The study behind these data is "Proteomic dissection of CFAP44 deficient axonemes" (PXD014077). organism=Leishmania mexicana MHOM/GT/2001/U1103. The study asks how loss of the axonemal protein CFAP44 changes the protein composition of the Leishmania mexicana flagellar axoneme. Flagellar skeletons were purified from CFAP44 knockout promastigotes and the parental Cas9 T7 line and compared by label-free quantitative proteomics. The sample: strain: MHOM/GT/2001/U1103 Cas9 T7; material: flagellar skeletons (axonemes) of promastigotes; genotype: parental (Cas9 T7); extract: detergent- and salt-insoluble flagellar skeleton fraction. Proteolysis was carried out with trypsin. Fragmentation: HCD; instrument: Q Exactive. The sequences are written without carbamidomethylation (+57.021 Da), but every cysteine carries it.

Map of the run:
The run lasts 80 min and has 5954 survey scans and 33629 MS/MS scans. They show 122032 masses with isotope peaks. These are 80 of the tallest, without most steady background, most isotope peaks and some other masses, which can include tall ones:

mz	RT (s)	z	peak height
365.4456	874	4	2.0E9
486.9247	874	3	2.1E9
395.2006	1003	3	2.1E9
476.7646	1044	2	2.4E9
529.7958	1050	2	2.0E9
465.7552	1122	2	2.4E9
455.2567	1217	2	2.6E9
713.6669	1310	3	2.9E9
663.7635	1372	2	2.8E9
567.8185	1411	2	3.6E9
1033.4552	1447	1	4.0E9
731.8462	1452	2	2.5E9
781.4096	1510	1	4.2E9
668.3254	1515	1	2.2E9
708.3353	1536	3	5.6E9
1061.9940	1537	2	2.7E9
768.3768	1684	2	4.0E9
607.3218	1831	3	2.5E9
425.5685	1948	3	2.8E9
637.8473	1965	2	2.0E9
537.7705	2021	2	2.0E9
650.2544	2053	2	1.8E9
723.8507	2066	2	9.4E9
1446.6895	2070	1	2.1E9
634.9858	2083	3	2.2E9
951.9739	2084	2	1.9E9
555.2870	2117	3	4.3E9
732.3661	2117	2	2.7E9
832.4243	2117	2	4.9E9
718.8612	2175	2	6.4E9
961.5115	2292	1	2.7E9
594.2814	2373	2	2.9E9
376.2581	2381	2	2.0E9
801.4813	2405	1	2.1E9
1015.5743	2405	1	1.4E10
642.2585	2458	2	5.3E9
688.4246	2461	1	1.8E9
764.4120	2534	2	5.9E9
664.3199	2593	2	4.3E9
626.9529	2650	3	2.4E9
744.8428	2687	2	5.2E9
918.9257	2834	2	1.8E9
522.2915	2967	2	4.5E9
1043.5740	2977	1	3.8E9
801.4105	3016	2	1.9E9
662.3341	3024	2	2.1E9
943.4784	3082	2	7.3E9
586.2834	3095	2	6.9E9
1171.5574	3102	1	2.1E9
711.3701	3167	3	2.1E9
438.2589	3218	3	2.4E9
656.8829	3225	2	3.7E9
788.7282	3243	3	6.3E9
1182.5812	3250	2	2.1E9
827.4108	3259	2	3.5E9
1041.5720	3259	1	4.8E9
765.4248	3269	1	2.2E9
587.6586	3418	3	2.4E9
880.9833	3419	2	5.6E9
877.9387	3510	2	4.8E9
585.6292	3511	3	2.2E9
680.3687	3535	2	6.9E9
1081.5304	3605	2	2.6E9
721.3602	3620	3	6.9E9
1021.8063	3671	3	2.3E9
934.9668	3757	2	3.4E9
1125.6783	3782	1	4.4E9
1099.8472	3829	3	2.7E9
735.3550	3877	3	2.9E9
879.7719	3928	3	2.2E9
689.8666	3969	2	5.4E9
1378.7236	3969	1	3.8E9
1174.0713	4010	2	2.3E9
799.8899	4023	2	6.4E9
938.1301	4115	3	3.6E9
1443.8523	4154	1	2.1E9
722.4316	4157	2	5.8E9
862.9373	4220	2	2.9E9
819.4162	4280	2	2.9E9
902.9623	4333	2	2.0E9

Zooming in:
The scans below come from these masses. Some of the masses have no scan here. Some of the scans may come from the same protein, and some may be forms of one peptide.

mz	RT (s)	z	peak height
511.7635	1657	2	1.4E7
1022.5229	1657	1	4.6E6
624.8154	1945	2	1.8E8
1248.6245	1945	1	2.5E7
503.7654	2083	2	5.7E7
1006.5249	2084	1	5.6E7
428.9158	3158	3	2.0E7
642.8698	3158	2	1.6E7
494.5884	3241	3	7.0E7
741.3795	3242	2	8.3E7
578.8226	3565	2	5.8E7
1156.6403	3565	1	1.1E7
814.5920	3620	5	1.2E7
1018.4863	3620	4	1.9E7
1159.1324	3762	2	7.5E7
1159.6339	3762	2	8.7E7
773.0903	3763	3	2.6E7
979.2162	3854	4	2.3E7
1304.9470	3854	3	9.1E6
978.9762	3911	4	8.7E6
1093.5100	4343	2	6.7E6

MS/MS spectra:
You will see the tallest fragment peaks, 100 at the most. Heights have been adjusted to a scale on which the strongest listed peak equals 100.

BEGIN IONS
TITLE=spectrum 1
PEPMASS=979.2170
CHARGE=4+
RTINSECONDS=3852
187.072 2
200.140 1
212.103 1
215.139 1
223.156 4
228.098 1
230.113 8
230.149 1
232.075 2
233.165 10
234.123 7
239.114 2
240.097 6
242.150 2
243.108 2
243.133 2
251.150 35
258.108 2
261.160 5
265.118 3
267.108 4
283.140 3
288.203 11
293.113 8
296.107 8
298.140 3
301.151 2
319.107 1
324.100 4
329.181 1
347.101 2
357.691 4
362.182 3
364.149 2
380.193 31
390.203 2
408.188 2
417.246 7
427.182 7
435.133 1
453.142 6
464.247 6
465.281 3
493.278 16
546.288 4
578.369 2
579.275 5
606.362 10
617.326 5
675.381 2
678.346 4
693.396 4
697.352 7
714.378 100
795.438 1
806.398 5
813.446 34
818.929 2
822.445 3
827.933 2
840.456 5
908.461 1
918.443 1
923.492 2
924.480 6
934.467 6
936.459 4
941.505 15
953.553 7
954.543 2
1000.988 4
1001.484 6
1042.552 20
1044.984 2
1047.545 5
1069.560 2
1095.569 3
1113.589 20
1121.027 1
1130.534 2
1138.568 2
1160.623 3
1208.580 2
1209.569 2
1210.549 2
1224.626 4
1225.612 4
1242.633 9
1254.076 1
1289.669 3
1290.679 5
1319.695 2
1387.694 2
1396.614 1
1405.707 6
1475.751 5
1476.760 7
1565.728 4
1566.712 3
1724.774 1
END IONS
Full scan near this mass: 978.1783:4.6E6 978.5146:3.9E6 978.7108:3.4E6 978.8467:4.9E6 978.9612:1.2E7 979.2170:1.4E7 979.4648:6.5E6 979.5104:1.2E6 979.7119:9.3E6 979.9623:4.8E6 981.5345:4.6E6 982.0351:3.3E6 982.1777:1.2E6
Peaks accounted for: 288.203: y2 +LR | 417.246: y3 +E | 546.288: y4 +E | 617.326: y5 +A | 714.378: y6 +P | 357.691: y6(2+) | 813.446: y7 +V | 941.505: y8 +Q | 1042.552: y9 +T | 1113.589: y10 +A | 1242.633: y11 +E | 1405.707: y12 +Y | 1565.728: y13 +C | 251.150: b2 +LH | 380.193: b3 +E | 493.278: b4 +I | 606.362: b5 +L | 693.396: b6 +S | 840.456: b7 +F | 953.553: b8 +I | 827.933: b14(2+) | 936.459: b16(2+) +CG | 1000.988: b17(2+) +E | 1254.076: b22(2+) | 697.352: y6-NH3 | 795.438: y7-H2O | 923.492: y8-H2O | 924.480: y8-NH3 | 1224.626: y11-H2O | 1225.612: y11-NH3 | 1387.694: y12-H2O | 362.182: b3-H2O | 675.381: b6-H2O | 822.445: b7-H2O | 818.929: b14-H2O(2+) | 223.156: a2 | 465.281: a4 | 578.369: a5 | 187.072: int GE | 212.103: int QT-H2O | 215.139: int EI-CO | 230.113: int QT | 232.075: int AC | 233.165: int FI-CO | 239.114: int TH | 242.150: int IQ | 243.133: int EI | 261.160: int FI | 265.118: int YE-CO | 267.108: int HE | 283.140: int ATQ-H2O | 293.113: int YE | 296.107: int CY-CO | 298.140: int PAE | 301.151: int ATQ | 319.107: int TCG | 324.100: int CY | 329.181: int TQV | 347.101: int CGE | 364.149: int YEA | 427.182: int PAEE | 435.133: int CYE-H2O | 453.142: int CYE | 1001.484: b17(2+) 13C
Assignment: LHEILSFIQTHSFTCGESTSACYEATQVPAEELR via the M+2 peak
Chance of being right: 99%
Protein: Flagellar radial spoke protein (LMXM_13_0430, E9AP67)

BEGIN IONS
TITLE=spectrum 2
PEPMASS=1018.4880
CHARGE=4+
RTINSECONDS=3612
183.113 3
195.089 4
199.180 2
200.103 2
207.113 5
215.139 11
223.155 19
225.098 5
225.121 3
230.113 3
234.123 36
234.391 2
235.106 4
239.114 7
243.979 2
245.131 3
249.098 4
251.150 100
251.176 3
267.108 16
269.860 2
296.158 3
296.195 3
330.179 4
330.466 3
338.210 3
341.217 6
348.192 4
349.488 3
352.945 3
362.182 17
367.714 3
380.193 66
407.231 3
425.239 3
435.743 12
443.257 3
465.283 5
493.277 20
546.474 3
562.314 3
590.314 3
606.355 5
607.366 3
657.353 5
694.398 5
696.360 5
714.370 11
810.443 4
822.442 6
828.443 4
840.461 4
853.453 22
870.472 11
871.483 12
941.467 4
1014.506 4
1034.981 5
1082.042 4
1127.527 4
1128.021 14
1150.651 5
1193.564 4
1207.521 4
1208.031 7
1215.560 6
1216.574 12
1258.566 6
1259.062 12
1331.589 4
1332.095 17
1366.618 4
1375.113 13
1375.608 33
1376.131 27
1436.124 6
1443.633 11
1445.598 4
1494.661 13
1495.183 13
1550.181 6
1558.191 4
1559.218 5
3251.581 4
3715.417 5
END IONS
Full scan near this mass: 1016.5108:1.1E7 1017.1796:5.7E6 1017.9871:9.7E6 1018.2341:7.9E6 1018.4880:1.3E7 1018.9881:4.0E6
Peaks accounted for: 870.472: y7 | 435.743: y7(2+) | 1127.527: y20(2+) | 1207.521: y21(2+) +C | 1331.589: y23(2+) +FT | 1375.113: y24(2+) +S | 1443.633: y25(2+) +H | 1558.191: y27(2+) +QT | 251.150: b2 +LH | 380.193: b3 +E | 493.277: b4 +I | 606.355: b5 +L | 840.461: b7 +SF | 1550.181: b27(2+) | 853.453: y7-NH3 | 1366.618: y24-NH3(2+) | 362.182: b3-H2O | 822.442: b7-H2O | 223.155: a2 | 465.283: a4 | 207.113: int SF-CO | 225.098: int HS | 230.113: int QT | 235.106: int SF | 239.114: int TH | 249.098: int HE-H2O | 267.108: int HE | 330.179: int LSF-H2O | 348.192: int LSF | 871.483: y7 13C | 1128.021: y20(2+) 13C | 1208.031: y21(2+) 13C | 1332.095: y23(2+) 13C | 1375.608: y24(2+) 13C
Assignment: LHEILSFIQTHSFTCGESTSACYEATQVPAEELRR via the M+3 peak
Chance of being right: 50%
Other contenders: LHEILSFIQTHSFTCGESTSACYEATQ(deam)VPAEELRR via the M+2 peak 35%
Protein: Flagellar radial spoke protein (LMXM_13_0430, E9AP67)

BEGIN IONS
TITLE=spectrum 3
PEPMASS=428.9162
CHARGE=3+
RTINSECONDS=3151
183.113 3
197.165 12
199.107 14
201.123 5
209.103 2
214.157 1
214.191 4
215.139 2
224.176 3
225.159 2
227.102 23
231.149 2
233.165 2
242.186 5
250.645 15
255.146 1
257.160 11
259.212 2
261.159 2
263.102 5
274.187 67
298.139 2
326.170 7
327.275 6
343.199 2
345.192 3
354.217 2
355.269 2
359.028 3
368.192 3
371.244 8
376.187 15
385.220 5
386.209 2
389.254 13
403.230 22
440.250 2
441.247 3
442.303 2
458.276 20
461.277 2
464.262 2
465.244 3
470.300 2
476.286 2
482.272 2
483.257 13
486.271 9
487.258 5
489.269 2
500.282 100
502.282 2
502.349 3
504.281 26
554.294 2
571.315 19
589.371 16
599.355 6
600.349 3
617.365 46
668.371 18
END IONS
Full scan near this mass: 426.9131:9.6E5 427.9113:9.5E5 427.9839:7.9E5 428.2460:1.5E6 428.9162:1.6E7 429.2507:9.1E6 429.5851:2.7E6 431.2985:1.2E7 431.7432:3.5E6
Peaks accounted for: 274.187: y2 +VR | 403.230: y3 +E | 500.282: y4 +P | 250.645: y4(2+) | 571.315: y5 +A | 668.371: y6 +P | 242.186: b2 +KL | 389.254: b3 +F | 504.281: b4 +D | 617.365: b5 +L | 257.160: y2-NH3 | 385.220: y3-H2O | 482.272: y4-H2O | 483.257: y4-NH3 | 554.294: y5-NH3 | 224.176: b2-H2O | 225.159: b2-NH3 | 371.244: b3-H2O | 486.271: b4-H2O | 487.258: b4-NH3 | 599.355: b5-H2O | 214.191: a2 | 476.286: a4 | 589.371: a5 | 199.107: int PE-CO | 227.102: int PE | 233.165: int LF-CO | 261.159: int LF | 263.102: int FD | 298.139: int APE | 326.170: int DLP | 376.187: int LFD | 489.269: int LFDL
Assignment: KLFDLPAPEVR
Chance of being right: 99%
Protein: Flagellar radial spoke protein (LMXM_13_0430, E9AP67)

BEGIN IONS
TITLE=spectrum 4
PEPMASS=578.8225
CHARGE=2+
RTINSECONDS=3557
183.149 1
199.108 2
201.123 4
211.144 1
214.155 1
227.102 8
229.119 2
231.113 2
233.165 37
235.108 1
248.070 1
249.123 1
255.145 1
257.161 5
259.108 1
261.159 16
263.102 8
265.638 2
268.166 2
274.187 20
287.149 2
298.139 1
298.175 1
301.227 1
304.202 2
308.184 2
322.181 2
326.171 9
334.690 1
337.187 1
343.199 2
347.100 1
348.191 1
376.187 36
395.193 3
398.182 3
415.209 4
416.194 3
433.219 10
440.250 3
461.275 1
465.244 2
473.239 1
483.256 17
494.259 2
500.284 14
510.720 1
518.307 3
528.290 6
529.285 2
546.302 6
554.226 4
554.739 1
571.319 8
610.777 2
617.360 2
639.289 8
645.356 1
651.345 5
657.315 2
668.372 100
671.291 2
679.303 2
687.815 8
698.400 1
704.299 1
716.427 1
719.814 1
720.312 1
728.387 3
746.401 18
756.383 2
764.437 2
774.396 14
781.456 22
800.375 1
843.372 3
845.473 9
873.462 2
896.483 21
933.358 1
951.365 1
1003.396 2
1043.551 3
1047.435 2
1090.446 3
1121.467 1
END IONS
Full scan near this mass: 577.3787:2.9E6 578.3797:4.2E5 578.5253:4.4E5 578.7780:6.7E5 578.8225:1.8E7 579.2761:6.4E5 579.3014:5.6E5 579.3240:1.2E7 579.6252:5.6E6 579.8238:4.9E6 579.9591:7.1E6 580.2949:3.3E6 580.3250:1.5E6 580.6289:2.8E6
Against scan 3, the neutral mass is about 128.10 Da lighter. The peaks in common include scan 3's y2, y4, y5 and y6. Shifted by that mass: that scan's b3 to 261.159 (b2 here), b4 to 376.187 (b3 here).
Peaks accounted for: 274.187: y2 +VR | 500.284: y4 +PE | 571.319: y5 +A | 668.372: y6 +P | 334.690: y6(2+) | 781.456: y7 +L | 896.483: y8 +D | 1043.551: y9 +F | 261.159: b2 +LF | 376.187: b3 +D | 257.161: y2-NH3 | 483.256: y4-NH3 | 651.345: y6-NH3 | 764.437: y7-NH3 | 233.165: a2 | 348.191: a3 | 183.149: int LP-CO | 199.108: int PE-CO | 201.123: int DL-CO | 211.144: int LP | 227.102: int PE | 229.119: int DL | 235.108: int FD-CO | 263.102: int FD | 298.139: int APE | 326.171: int DLP | 395.193: int PAPE | 473.239: int FDLP | 494.259: int PAPEV
Assignment: LFDLPAPEVR
Chance of being right: 99%
Protein: Flagellar radial spoke protein (LMXM_13_0430, E9AP67)

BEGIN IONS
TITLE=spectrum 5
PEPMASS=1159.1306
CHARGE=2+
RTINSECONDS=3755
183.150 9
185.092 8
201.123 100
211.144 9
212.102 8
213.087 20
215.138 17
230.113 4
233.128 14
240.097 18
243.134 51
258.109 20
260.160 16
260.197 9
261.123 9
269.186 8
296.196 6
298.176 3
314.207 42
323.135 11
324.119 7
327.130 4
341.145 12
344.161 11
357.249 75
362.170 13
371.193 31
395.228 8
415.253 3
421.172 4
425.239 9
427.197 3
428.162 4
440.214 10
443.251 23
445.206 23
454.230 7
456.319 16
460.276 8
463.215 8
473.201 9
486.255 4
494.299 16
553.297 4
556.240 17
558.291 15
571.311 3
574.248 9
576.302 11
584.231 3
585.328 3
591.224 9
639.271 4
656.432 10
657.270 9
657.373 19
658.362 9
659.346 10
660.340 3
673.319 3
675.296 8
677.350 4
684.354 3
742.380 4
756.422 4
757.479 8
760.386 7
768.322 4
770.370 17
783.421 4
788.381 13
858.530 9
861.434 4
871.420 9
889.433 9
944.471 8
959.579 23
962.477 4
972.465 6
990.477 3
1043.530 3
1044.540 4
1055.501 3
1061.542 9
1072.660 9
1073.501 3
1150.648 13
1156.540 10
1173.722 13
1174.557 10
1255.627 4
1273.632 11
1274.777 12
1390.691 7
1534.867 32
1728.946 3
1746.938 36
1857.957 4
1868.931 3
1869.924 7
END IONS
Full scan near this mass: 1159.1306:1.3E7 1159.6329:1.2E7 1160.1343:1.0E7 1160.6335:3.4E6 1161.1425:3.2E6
Peaks accounted for: 260.197: y2 +LK | 357.249: y3 +P | 456.319: y4 +V | 656.432: y6 +TV | 757.479: y7 +T | 858.530: y8 +T | 959.579: y9 +T | 1072.660: y10 +I | 1173.722: y11 +T | 1274.777: y12 +T | 1534.867: y14 +PY | 1746.938: y16 +PD | 201.123: b2 +TV | 314.207: b3 +I | 443.251: b4 +E | 571.311: b5 +Q | 1728.946: y16-H2O | 1857.957: y17-NH3 | 296.196: b3-H2O | 425.239: b4-H2O | 553.297: b5-H2O | 415.253: a4 | 341.145: int QPD | 344.161: int PYT-H2O | 362.170: int PYT | 371.193: int IEQ | 463.215: int PYTT | 473.201: int PDPY | 574.248: int PDPYT | 576.302: int PYTTI | 675.296: int PDPYTT | 677.350: int PYTTIT
Assignment: TVIEQPDPYTTITTTTVVPLK
Chance of being right: 99%
Protein: Flagellar radial spoke protein (LMXM_13_0430, E9AP67)

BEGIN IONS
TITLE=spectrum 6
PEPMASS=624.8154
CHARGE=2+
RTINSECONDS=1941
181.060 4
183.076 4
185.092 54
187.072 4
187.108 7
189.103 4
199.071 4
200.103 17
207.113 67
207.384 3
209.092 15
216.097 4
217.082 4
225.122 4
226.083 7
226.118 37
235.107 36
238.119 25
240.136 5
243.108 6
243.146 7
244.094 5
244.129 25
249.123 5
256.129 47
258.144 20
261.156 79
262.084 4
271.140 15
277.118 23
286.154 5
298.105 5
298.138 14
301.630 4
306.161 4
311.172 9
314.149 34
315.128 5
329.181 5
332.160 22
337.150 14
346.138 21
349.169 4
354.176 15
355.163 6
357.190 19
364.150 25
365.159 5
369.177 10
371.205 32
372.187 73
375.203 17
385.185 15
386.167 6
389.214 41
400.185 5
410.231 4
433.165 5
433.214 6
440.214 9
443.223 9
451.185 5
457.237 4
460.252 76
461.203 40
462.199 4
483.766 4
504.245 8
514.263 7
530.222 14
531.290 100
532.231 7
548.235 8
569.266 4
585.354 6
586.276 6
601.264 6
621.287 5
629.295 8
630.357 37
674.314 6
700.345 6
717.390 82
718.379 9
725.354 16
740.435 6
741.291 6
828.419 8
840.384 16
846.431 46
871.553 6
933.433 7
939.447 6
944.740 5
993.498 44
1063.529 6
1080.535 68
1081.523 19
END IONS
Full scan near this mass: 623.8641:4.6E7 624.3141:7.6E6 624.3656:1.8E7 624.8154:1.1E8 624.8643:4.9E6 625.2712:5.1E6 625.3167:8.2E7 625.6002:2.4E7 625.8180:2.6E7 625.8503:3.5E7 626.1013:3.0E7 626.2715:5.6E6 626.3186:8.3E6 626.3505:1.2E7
Peaks accounted for: 261.156: y2 +NK | 389.214: y3 +Q | 460.252: y4 +A | 531.290: y5 +A | 630.357: y6 +V | 717.390: y7 +S | 846.431: y8 +E | 993.498: y9 +F | 1080.535: y10 +S | 256.129: b3 +APS | 243.146: y2-H2O | 244.129: y2-NH3 | 371.205: y3-H2O | 372.187: y3-NH3 | 443.223: y4-NH3 | 514.263: y5-NH3 | 828.419: y8-H2O | 238.119: b3-H2O | 385.185: b4-H2O | 601.264: b6-H2O | 185.092: int PS | 187.108: int SV | 199.071: int ES-H2O | 200.103: int AQ | 207.113: int SF-CO | 217.082: int ES | 235.107: int SF | 240.136: int SVA-H2O | 243.108: int QN | 249.123: int FE-CO | 258.144: int SVA | 271.140: int AAQ | 277.118: int FE | 314.149: int PSF-H2O | 329.181: int SVAA | 332.160: int PSF | 346.138: int SFE-H2O | 364.150: int SFE | 451.185: int SFES | 461.203: int PSFE | 548.235: int PSFES
Assignment: APSFESVAAQNK
Chance of being right: 99%
Protein: Flagellar radial spoke protein (LMXM_13_0430, E9AP67)

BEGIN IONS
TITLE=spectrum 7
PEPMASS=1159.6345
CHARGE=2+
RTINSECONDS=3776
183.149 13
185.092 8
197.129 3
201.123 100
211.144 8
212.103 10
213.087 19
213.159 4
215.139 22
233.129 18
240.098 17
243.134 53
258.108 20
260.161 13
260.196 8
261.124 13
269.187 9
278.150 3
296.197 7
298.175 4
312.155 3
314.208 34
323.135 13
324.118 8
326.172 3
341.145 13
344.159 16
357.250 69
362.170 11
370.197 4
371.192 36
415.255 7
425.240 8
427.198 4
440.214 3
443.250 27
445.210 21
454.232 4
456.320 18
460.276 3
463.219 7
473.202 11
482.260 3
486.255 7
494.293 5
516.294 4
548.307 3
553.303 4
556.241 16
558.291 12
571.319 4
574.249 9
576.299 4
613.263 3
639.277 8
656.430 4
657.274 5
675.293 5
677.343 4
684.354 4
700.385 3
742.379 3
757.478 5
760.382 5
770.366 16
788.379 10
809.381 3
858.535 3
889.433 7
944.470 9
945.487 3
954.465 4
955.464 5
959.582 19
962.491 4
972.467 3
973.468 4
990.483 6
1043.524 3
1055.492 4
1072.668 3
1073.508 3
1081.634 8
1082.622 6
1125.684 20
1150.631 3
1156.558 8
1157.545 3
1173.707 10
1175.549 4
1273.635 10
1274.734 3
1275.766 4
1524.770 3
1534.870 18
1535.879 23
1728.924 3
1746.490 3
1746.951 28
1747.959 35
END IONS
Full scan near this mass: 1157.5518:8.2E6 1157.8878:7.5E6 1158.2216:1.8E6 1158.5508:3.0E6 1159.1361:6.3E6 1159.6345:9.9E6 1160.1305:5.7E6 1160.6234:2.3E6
Peaks accounted for: 260.196: y2 +LK | 357.250: y3 +P | 456.320: y4 +V | 656.430: y6 +TV | 757.478: y7 +T | 858.535: y8 +T | 959.582: y9 +T | 1072.668: y10 +I | 1173.707: y11 +T | 1274.734: y12 +T | 1534.870: y14 +PY | 1746.951: y16 +PD | 201.123: b2 +TV | 314.208: b3 +I | 443.250: b4 +E | 571.319: b5 +Q | 1043.524: b9 | 1728.924: y16-H2O | 296.197: b3-H2O | 425.240: b4-H2O | 553.303: b5-H2O | 415.255: a4 | 1150.631: precursor-NH3(2+) | 341.145: int QPD | 344.159: int PYT-H2O | 362.170: int PYT | 371.192: int IEQ | 463.219: int PYTT | 473.202: int PDPY | 574.249: int PDPYT | 576.299: int PYTTI | 1535.879: y14 13C | 1747.959: y16 13C
Assignment: TVIEQPDPYTTITTTTVVPLK via the M+1 peak
Chance of being right: 99%
Protein: Flagellar radial spoke protein (LMXM_13_0430, E9AP67)

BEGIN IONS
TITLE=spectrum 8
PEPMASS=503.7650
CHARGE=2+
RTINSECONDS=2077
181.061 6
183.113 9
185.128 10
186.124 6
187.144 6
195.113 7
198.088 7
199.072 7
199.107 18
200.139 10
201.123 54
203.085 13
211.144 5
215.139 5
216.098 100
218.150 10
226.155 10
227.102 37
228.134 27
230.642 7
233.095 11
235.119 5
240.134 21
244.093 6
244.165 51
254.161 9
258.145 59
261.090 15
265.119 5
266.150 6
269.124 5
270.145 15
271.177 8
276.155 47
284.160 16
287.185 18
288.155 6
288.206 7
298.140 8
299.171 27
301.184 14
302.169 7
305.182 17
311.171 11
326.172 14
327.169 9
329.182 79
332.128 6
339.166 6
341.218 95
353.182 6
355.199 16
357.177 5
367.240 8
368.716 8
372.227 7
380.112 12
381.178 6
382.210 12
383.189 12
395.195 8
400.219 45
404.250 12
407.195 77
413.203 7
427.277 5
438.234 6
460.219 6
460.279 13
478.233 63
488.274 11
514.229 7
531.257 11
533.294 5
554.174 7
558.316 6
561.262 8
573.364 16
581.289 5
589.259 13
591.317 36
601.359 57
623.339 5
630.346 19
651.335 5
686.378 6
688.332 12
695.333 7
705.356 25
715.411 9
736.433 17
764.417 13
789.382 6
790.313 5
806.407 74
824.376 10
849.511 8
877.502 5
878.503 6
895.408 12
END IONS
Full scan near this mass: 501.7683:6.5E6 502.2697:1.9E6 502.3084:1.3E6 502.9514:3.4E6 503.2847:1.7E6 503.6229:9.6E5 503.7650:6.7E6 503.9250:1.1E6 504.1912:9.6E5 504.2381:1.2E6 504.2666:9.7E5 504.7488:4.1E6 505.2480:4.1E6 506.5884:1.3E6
Peaks accounted for: 276.155: y2 +EK | 407.195: y3 +M | 478.233: y4 +A | 591.317: y5 +L | 705.356: y6 +N | 353.182: y6(2+) | 806.407: y7 +T | 201.123: b2 +SI | 302.169: b3 +T | 258.145: y2-H2O | 460.219: y4-H2O | 688.332: y6-NH3 | 789.382: y7-NH3 | 395.195: y7-NH3(2+) | 183.113: b2-H2O | 284.160: b3-H2O | 299.171: int NLA | 311.171: int ITN-H2O | 329.182: int ITN | 332.128: int AME | 400.219: int TNLA
Assignment: SITNLAMEK
Chance of being right: 99%
Protein: Flagellar radial spoke protein (LMXM_13_0430, E9AP67)
Probable second peptide in the scan: IAENFMQR, charge 2, m/z 504.75; its peaks: 185.128: b2 | 581.289: y4 | 695.333: y5 | 824.376: y6 | 895.408: y7

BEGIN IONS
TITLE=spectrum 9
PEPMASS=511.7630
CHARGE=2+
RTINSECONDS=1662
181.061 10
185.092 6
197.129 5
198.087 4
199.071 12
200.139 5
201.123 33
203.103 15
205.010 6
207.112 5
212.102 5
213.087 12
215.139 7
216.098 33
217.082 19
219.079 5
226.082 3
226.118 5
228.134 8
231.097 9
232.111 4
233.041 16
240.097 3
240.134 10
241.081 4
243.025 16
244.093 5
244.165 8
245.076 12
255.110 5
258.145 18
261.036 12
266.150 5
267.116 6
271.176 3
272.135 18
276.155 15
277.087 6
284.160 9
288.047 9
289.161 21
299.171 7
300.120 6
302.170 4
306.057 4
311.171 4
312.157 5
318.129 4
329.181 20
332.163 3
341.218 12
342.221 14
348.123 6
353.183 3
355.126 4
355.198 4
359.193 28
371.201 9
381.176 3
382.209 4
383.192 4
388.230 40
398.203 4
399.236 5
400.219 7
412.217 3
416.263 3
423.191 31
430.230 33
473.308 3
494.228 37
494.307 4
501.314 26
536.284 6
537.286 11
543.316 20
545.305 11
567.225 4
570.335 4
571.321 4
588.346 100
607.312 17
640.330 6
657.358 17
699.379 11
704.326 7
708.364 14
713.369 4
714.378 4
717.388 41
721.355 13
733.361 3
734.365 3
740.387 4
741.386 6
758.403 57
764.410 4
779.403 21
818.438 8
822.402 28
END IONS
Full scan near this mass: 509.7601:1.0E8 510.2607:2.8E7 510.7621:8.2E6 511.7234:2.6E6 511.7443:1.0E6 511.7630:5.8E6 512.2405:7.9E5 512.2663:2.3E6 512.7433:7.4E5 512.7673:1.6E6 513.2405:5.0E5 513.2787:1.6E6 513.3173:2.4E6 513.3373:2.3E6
Relative to scan 8, this peptide measures about 16.00 Da heavier. Recurring here: that scan's b2, b3 and y2. Shifted by that mass: scan 8's y3 to 423.191, y4 to 494.228, y5 to 607.312, y6 to 721.355, y7 to 822.402.
Peaks accounted for: 276.155: y2 +EK | 423.191: y3 +M(ox) | 494.228: y4 +A | 607.312: y5 +L | 721.355: y6 +N | 822.402: y7 +T | 201.123: b2 +SI | 302.170: b3 +T | 258.145: y2-H2O | 359.193: y3-CH4SO | 430.230: y4-CH4SO | 543.316: y5-CH4SO | 657.358: y6-CH4SO | 704.326: y6-NH3 | 758.403: y7-CH4SO | 284.160: b3-H2O | 398.203: b4-H2O
Assignment: SITNLAM(ox)EK
Chance of being right: 99%
Protein: Flagellar radial spoke protein (LMXM_13_0430, E9AP67)

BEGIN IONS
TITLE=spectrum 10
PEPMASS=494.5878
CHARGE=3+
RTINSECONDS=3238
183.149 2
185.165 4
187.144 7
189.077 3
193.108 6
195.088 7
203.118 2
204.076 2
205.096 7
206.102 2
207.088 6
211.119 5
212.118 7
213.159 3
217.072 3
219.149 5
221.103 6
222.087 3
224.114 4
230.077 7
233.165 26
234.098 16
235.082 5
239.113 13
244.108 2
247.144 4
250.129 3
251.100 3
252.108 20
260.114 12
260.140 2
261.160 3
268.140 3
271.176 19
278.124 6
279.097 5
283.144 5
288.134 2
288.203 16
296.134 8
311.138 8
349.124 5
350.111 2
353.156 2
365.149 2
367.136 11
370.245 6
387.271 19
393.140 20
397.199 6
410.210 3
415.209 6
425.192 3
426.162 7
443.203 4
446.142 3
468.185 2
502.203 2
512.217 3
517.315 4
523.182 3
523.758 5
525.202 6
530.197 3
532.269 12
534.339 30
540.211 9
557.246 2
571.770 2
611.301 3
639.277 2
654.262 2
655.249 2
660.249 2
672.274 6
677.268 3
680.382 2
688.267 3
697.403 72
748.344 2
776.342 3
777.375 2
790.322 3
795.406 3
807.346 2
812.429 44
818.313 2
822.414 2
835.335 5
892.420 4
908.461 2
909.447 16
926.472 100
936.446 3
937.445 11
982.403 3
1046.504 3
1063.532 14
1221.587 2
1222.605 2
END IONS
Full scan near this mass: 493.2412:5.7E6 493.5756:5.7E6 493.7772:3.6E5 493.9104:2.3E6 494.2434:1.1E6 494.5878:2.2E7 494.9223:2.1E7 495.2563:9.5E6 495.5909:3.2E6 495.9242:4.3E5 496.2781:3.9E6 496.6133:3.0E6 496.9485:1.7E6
Peaks accounted for: 288.203: y2 +LR | 387.271: y3 +V | 534.339: y4 +F | 697.403: y5 +Y | 812.429: y6 +D | 926.472: y7 +N | 1063.532: y8 +H | 532.269: y8(2+) | 611.301: y10(2+) +GT | 261.160: b2 +IF | 271.176: y2-NH3 | 370.245: y3-NH3 | 517.315: y4-NH3 | 680.382: y5-NH3 | 795.406: y6-NH3 | 908.461: y7-H2O | 909.447: y7-NH3 | 1046.504: y8-NH3 | 523.758: y8-NH3(2+) | 233.165: a2 | 185.165: int VL-CO | 205.096: int FG | 211.119: int TH-CO | 213.159: int VL | 219.149: int FV-CO | 221.103: int TH-H2O | 224.114: int HN-CO | 230.077: int ND | 239.113: int TH | 247.144: int FV | 251.100: int DY-CO | 252.108: int HN | 278.124: int GTH-H2O | 279.097: int DY | 283.144: int YF-CO | 296.134: int GTH | 311.138: int YF | 353.156: int THN | 367.136: int HND | 393.140: int NDY | 410.210: int YFV | 426.162: int DYF | 443.203: int FGTH | 468.185: int THND | 530.197: int HNDY | 540.211: int NDYF
Assignment: IFGTHNDYFVLR
Chance of being right: 99%
Protein: Flagellar radial spoke protein (LMXM_13_0430, E9AP67)

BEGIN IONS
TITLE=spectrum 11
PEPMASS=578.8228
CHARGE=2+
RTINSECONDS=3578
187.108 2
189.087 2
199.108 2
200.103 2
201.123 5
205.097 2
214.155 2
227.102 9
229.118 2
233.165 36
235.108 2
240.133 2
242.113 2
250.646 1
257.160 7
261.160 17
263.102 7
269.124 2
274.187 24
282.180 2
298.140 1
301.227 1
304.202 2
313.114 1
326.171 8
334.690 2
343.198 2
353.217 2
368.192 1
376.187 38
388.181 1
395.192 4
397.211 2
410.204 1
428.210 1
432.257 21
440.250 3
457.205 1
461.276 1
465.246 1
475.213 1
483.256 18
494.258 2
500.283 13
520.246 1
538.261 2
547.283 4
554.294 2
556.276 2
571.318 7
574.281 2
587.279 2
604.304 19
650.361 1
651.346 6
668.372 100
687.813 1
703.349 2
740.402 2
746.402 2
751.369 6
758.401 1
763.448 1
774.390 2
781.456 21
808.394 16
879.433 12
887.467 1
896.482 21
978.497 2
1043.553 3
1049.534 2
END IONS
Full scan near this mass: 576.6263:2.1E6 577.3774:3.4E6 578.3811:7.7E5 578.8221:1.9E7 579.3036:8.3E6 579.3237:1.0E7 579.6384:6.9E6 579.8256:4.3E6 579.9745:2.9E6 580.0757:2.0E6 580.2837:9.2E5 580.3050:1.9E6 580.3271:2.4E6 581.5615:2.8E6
Same precursor as scan 4 and at about the same time. The peaks in common include that scan's y2, y4, y5, y6, y6(2+), y7, y8 and y9.
Peaks accounted for: 274.187: y2 +VR | 500.283: y4 +PE | 571.318: y5 +A | 668.372: y6 +P | 334.690: y6(2+) | 781.456: y7 +L | 896.482: y8 +D | 1043.553: y9 +F | 261.160: b2 +LF | 376.187: b3 +D | 257.160: y2-NH3 | 483.256: y4-NH3 | 554.294: y5-NH3 | 650.361: y6-H2O | 651.346: y6-NH3 | 763.448: y7-H2O | 233.165: a2 | 199.108: int PE-CO | 201.123: int DL-CO | 227.102: int PE | 229.118: int DL | 235.108: int FD-CO | 263.102: int FD | 282.180: int LPA | 298.140: int APE | 326.171: int DLP | 395.192: int PAPE | 397.211: int DLPA | 494.258: int PAPEV
Assignment: LFDLPAPEVR
Chance of being right: 99%
Protein: Flagellar radial spoke protein (LMXM_13_0430, E9AP67)

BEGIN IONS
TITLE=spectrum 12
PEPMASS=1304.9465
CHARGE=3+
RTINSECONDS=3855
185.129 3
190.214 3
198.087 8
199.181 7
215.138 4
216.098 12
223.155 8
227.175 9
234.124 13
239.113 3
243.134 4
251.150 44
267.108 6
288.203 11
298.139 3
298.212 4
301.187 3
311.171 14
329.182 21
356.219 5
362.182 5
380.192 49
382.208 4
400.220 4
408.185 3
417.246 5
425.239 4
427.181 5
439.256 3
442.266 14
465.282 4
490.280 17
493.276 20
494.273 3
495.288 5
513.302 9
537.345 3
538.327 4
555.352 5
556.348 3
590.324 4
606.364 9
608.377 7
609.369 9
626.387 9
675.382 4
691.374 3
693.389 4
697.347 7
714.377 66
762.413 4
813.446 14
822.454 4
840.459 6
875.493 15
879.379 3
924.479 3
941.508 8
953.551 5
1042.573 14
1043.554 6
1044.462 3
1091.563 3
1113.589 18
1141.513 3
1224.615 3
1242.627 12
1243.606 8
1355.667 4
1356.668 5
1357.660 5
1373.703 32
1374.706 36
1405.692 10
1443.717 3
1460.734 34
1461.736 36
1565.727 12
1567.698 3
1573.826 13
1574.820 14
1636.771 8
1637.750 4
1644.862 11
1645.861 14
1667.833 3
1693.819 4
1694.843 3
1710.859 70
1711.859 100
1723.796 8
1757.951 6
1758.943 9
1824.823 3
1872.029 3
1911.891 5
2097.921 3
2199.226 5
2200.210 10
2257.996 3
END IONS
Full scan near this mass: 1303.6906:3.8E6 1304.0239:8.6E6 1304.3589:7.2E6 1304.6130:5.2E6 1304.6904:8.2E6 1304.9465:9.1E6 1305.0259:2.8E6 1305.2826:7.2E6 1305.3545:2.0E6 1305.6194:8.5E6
Peaks accounted for: 288.203: y2 +LR | 417.246: y3 +E | 714.377: y6 +PAE | 813.446: y7 +V | 941.508: y8 +Q | 1113.589: y10 +AT | 1242.627: y11 +E | 1405.692: y12 +Y | 1565.727: y13 +C | 1636.771: y14 +A | 1723.796: y15 +S | 1824.823: y16 +T | 1911.891: y17 +S | 2097.921: y19 +GE | 2257.996: y20 +C | 251.150: b2 +LH | 380.192: b3 +E | 493.276: b4 +I | 606.364: b5 +L | 693.389: b6 +S | 840.459: b7 +F | 953.551: b8 +I | 400.220: y3-NH3 | 697.347: y6-NH3 | 924.479: y8-NH3 | 1224.615: y11-H2O | 362.182: b3-H2O | 675.382: b6-H2O | 822.454: b7-H2O | 223.155: a2 | 465.282: a4 | 298.139: int PAE | 311.171: int TQV-H2O | 329.182: int TQV | 356.219: int EIL | 427.181: int PAEE
Assignment: LHEILSFIQTHSFTCGESTSACYEATQVPAEELR via the M+1 peak
Chance of being right: 95%
Protein: Flagellar radial spoke protein (LMXM_13_0430, E9AP67)

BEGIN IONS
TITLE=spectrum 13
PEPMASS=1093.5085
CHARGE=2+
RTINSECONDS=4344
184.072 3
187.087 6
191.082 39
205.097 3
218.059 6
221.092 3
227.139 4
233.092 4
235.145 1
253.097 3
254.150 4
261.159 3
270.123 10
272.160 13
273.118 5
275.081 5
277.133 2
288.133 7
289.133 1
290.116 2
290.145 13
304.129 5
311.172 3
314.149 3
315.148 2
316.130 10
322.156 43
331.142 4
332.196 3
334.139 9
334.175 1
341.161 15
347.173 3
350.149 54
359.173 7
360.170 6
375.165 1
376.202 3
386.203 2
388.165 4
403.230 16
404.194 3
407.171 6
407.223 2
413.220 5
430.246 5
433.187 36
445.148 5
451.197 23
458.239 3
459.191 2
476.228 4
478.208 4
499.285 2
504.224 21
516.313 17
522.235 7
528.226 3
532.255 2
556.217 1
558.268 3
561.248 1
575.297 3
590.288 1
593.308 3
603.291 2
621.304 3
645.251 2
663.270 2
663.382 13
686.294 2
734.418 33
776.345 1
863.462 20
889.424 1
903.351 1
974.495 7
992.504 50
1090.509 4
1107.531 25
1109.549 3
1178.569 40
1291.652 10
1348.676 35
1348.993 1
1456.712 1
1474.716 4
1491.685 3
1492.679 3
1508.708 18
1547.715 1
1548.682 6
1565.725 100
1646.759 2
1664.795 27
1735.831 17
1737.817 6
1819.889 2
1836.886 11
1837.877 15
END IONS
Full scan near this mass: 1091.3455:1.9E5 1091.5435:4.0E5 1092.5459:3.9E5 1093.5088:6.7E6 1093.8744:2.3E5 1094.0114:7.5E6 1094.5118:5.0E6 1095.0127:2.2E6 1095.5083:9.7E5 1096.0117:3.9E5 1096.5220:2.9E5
Peaks accounted for: 290.145: y2 +DR | 403.230: y3 +L | 516.313: y4 +L | 663.382: y5 +F | 734.418: y6 +A | 863.462: y7 +E | 992.504: y8 +E | 1107.531: y9 +D | 1178.569: y10 +A | 1291.652: y11 +L | 1348.676: y12 +G | 1508.708: y13 +C | 1565.725: y14 +G | 1664.795: y15 +V | 1735.831: y16 +A | 1836.886: y17 +T | 350.149: b2 +YW | 451.197: b3 +T | 522.235: b4 +A | 621.304: b5 +V | 273.118: y2-NH3 | 386.203: y3-NH3 | 499.285: y4-NH3 | 974.495: y8-H2O | 1090.509: y9-NH3 | 1491.685: y13-NH3 | 1547.715: y14-H2O | 433.187: b3-H2O | 504.224: b4-H2O | 603.291: b5-H2O | 322.156: a2 | 593.308: a5 | 218.059: int GC | 254.150: int TAV-H2O | 261.159: int FL | 270.123: int WT-H2O | 272.160: int TAV | 275.081: int GCG | 288.133: int WT | 331.142: int CGL | 332.196: int AFL | 341.161: int WTA-H2O | 359.173: int WTA | 388.165: int AVGC | 458.239: int WTAV | 1492.679: y13-NH3 13C | 1837.877: y17 13C
Assignment: YWTAVGCGLADEEAFLLDR
Chance of being right: 90%
Protein: Flagellar radial spoke protein (LMXM_13_0430, E9AP67)

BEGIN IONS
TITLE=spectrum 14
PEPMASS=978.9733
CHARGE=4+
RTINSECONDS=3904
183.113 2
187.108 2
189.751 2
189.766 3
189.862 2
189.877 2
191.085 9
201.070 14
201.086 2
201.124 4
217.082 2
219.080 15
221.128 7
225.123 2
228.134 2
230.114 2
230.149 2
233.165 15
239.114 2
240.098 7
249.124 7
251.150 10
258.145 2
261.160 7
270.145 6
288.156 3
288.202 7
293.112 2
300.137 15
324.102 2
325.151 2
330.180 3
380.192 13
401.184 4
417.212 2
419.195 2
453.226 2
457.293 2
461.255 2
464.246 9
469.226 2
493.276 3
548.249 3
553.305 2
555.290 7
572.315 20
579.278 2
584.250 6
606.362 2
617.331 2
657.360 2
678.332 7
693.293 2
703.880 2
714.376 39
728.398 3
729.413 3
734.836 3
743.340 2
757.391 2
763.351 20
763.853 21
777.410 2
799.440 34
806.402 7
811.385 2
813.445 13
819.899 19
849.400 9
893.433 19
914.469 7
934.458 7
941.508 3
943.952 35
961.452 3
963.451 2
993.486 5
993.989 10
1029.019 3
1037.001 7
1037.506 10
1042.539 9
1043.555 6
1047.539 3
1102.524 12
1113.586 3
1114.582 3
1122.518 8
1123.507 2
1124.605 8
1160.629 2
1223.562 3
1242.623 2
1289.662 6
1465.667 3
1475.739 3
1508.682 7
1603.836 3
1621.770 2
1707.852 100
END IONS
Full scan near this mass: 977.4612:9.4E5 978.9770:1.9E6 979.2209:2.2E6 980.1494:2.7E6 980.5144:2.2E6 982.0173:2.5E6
Peaks accounted for: 288.202: y2 +LR | 617.331: y5 +AEE | 714.376: y6 +P | 813.445: y7 +V | 941.508: y8 +Q | 1042.539: y9 +T | 1113.586: y10 +A | 1242.623: y11 +E | 251.150: b2 +LH | 380.192: b3 +E | 493.276: b4 +I | 606.362: b5 +L | 703.880: b12(2+) | 777.410: b13(2+) +F | 1114.582: y10 13C
Assignment: LHEILSFIQTHSFTCGESTSACYEATQVPAEELR via the M+1 peak
Chance of being right: 90%
Protein: Flagellar radial spoke protein (LMXM_13_0430, E9AP67)

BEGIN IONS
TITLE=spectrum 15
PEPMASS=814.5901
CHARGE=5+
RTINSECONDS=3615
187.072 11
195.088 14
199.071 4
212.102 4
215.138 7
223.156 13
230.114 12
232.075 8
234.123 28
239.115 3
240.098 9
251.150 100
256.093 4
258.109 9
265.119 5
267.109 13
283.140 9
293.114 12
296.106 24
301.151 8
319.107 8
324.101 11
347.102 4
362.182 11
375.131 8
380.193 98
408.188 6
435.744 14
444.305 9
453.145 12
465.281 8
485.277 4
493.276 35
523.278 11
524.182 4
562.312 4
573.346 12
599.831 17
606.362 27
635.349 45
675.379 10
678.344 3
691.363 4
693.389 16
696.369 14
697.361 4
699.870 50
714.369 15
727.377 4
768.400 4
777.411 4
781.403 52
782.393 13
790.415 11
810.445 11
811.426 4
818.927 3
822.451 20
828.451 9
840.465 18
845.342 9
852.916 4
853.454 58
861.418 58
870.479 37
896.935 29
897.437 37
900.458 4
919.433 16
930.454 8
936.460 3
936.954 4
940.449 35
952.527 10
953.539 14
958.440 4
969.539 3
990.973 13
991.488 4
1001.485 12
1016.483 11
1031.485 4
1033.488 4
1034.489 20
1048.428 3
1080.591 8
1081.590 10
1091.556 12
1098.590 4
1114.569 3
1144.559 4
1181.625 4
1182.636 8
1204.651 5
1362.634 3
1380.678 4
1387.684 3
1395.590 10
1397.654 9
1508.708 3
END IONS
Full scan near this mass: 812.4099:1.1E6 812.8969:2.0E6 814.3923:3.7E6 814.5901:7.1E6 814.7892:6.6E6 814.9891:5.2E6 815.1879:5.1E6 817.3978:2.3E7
Peaks accounted for: 444.305: y3 +LRR | 573.346: y4 +E | 870.479: y7 +PAE | 435.744: y7(2+) | 969.539: y8 +V | 485.277: y8(2+) | 599.831: y10(2+) +TQ | 635.349: y11(2+) +A | 699.870: y12(2+) +E | 781.403: y13(2+) +Y | 861.418: y14(2+) +C | 896.935: y15(2+) +A | 940.449: y16(2+) +S | 990.973: y17(2+) +T | 1034.489: y18(2+) +S | 251.150: b2 +LH | 380.193: b3 +E | 493.276: b4 +I | 606.362: b5 +L | 693.389: b6 +S | 840.465: b7 +F | 953.539: b8 +I | 1081.590: b9 +Q | 777.411: b13(2+) | 936.460: b16(2+) +TCG | 853.454: y7-NH3 | 952.527: y8-NH3 | 1080.591: y9-NH3 | 1181.625: y10-NH3 | 691.363: y12-NH3(2+) | 362.182: b3-H2O | 675.379: b6-H2O | 822.451: b7-H2O | 768.400: b13-H2O(2+) | 818.927: b14-H2O(2+) | 223.156: a2 | 465.281: a4 | 187.072: int GE | 212.102: int QT-H2O | 230.114: int QT | 232.075: int AC | 239.115: int TH | 265.119: int YE-CO | 267.109: int HE | 283.140: int ATQ-H2O | 293.114: int YE | 296.106: int CY-CO | 301.151: int ATQ | 319.107: int TCG | 324.101: int CY | 347.102: int CGE | 453.145: int CYE | 524.182: int ACYE | 696.369: int PAEELR | 897.437: y15(2+) 13C | 936.954: b16(2+) 13C | 1182.636: y10-NH3 13C
Assignment: LHEILSFIQTHSFTCGESTSACYEATQVPAEELRR via the M+1 peak
Chance of being right: 98%
Protein: Flagellar radial spoke protein (LMXM_13_0430, E9AP67)

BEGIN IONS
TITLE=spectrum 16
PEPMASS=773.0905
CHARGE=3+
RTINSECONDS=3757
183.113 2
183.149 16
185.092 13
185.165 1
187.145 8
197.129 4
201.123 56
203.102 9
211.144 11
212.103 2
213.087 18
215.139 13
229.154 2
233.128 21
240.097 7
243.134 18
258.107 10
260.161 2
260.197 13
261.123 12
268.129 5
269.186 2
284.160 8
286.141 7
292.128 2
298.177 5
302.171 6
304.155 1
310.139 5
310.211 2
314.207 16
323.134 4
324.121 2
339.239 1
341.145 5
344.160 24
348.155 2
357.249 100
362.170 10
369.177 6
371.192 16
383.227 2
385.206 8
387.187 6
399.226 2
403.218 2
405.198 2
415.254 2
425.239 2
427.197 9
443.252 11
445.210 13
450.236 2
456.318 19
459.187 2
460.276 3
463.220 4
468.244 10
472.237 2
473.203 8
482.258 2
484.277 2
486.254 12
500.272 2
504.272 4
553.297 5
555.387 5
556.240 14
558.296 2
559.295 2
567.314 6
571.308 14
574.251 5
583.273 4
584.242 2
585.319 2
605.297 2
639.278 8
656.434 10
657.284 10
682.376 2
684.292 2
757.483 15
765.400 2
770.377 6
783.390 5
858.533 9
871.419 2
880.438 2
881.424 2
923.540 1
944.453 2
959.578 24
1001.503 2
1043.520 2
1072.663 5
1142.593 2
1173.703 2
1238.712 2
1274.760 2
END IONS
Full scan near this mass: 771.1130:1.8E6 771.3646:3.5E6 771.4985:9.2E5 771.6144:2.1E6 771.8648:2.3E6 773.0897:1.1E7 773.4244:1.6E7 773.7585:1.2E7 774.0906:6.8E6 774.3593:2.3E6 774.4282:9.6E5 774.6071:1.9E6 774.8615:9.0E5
Same neutral mass as scan 5, at another charge and at about the same time. Shared peaks include that scan's y4, y6, y7, y8, y9, y10, y11 and y12.
Peaks accounted for: 260.197: y2 +LK | 357.249: y3 +P | 456.318: y4 +V | 555.387: y5 +V | 656.434: y6 +T | 757.483: y7 +T | 858.533: y8 +T | 959.578: y9 +T | 1072.663: y10 +I | 1173.703: y11 +T | 1274.760: y12 +T | 201.123: b2 +TV | 314.207: b3 +I | 443.252: b4 +E | 571.308: b5 +Q | 783.390: b7 +PD | 880.438: b8 +P | 339.239: y3-H2O | 183.113: b2-H2O | 425.239: b4-H2O | 553.297: b5-H2O | 415.254: a4 | 183.149: int PL-CO | 185.092: int PD-CO | 187.145: int TI-CO | 197.129: int VP | 203.102: int TT | 211.144: int PL | 213.087: int PD | 215.139: int TI | 233.128: int PY-CO | 240.097: int EQ-H2O | 243.134: int IE | 258.107: int EQ | 261.123: int PY | 284.160: int TTV-H2O | 302.171: int TTV | 310.139: int PDP | 310.211: int VPL | 341.145: int QPD | 344.160: int PYT-H2O | 362.170: int PYT | 371.192: int IEQ | 403.218: int TTTV | 405.198: int TTTT | 463.220: int PYTT | 468.244: int IEQP | 473.203: int PDPY | 574.251: int PDPYT
Assignment: TVIEQPDPYTTITTTTVVPLK
Chance of being right: 99%
Protein: Flagellar radial spoke protein (LMXM_13_0430, E9AP67)

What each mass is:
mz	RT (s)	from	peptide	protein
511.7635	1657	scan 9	SITNLAM(ox)EK	Flagellar radial spoke protein (E9AP67)
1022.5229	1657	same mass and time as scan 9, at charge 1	SITNLAM(ox)EK	Flagellar radial spoke protein (E9AP67)
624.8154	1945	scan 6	APSFESVAAQNK	Flagellar radial spoke protein (E9AP67)
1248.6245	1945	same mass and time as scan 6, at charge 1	APSFESVAAQNK	Flagellar radial spoke protein (E9AP67)
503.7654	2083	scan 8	SITNLAMEK	Flagellar radial spoke protein (E9AP67)
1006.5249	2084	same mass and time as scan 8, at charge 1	SITNLAMEK	Flagellar radial spoke protein (E9AP67)
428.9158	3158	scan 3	KLFDLPAPEVR	Flagellar radial spoke protein (E9AP67)
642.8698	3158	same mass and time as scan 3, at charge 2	KLFDLPAPEVR	Flagellar radial spoke protein (E9AP67)
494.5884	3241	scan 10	IFGTHNDYFVLR	Flagellar radial spoke protein (E9AP67)
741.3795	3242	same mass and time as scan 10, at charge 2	IFGTHNDYFVLR	Flagellar radial spoke protein (E9AP67)
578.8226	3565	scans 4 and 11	LFDLPAPEVR	Flagellar radial spoke protein (E9AP67)
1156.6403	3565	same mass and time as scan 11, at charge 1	LFDLPAPEVR	Flagellar radial spoke protein (E9AP67)
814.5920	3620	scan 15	LHEILSFIQTHSFTCGESTSACYEATQVPAEELRR via the M+1 peak	Flagellar radial spoke protein (E9AP67)
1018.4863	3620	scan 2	LHEILSFIQTHSFTCGESTSACYEATQVPAEELRR via the M+3 peak (uncertain)	Flagellar radial spoke protein (E9AP67)
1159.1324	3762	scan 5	TVIEQPDPYTTITTTTVVPLK	Flagellar radial spoke protein (E9AP67)
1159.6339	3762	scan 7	TVIEQPDPYTTITTTTVVPLK via the M+1 peak	Flagellar radial spoke protein (E9AP67)
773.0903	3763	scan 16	TVIEQPDPYTTITTTTVVPLK	Flagellar radial spoke protein (E9AP67)
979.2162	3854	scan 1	LHEILSFIQTHSFTCGESTSACYEATQVPAEELR via the M+2 peak	Flagellar radial spoke protein (E9AP67)
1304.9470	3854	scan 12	LHEILSFIQTHSFTCGESTSACYEATQVPAEELR via the M+1 peak	Flagellar radial spoke protein (E9AP67)
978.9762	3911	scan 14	LHEILSFIQTHSFTCGESTSACYEATQVPAEELR via the M+1 peak	Flagellar radial spoke protein (E9AP67)
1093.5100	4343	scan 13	YWTAVGCGLADEEAFLLDR	Flagellar radial spoke protein (E9AP67)

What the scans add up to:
- Scans 1, 2, 3, 4, 5, 6, 7, 8, 9, 10, 11, 12, 13, 14, 15 and 16: 9 peptides of Flagellar radial spoke protein (LMXM_13_0430, E9AP67). These scans cover residues 58-92, 98-169 and 180-191 of its 596 residues.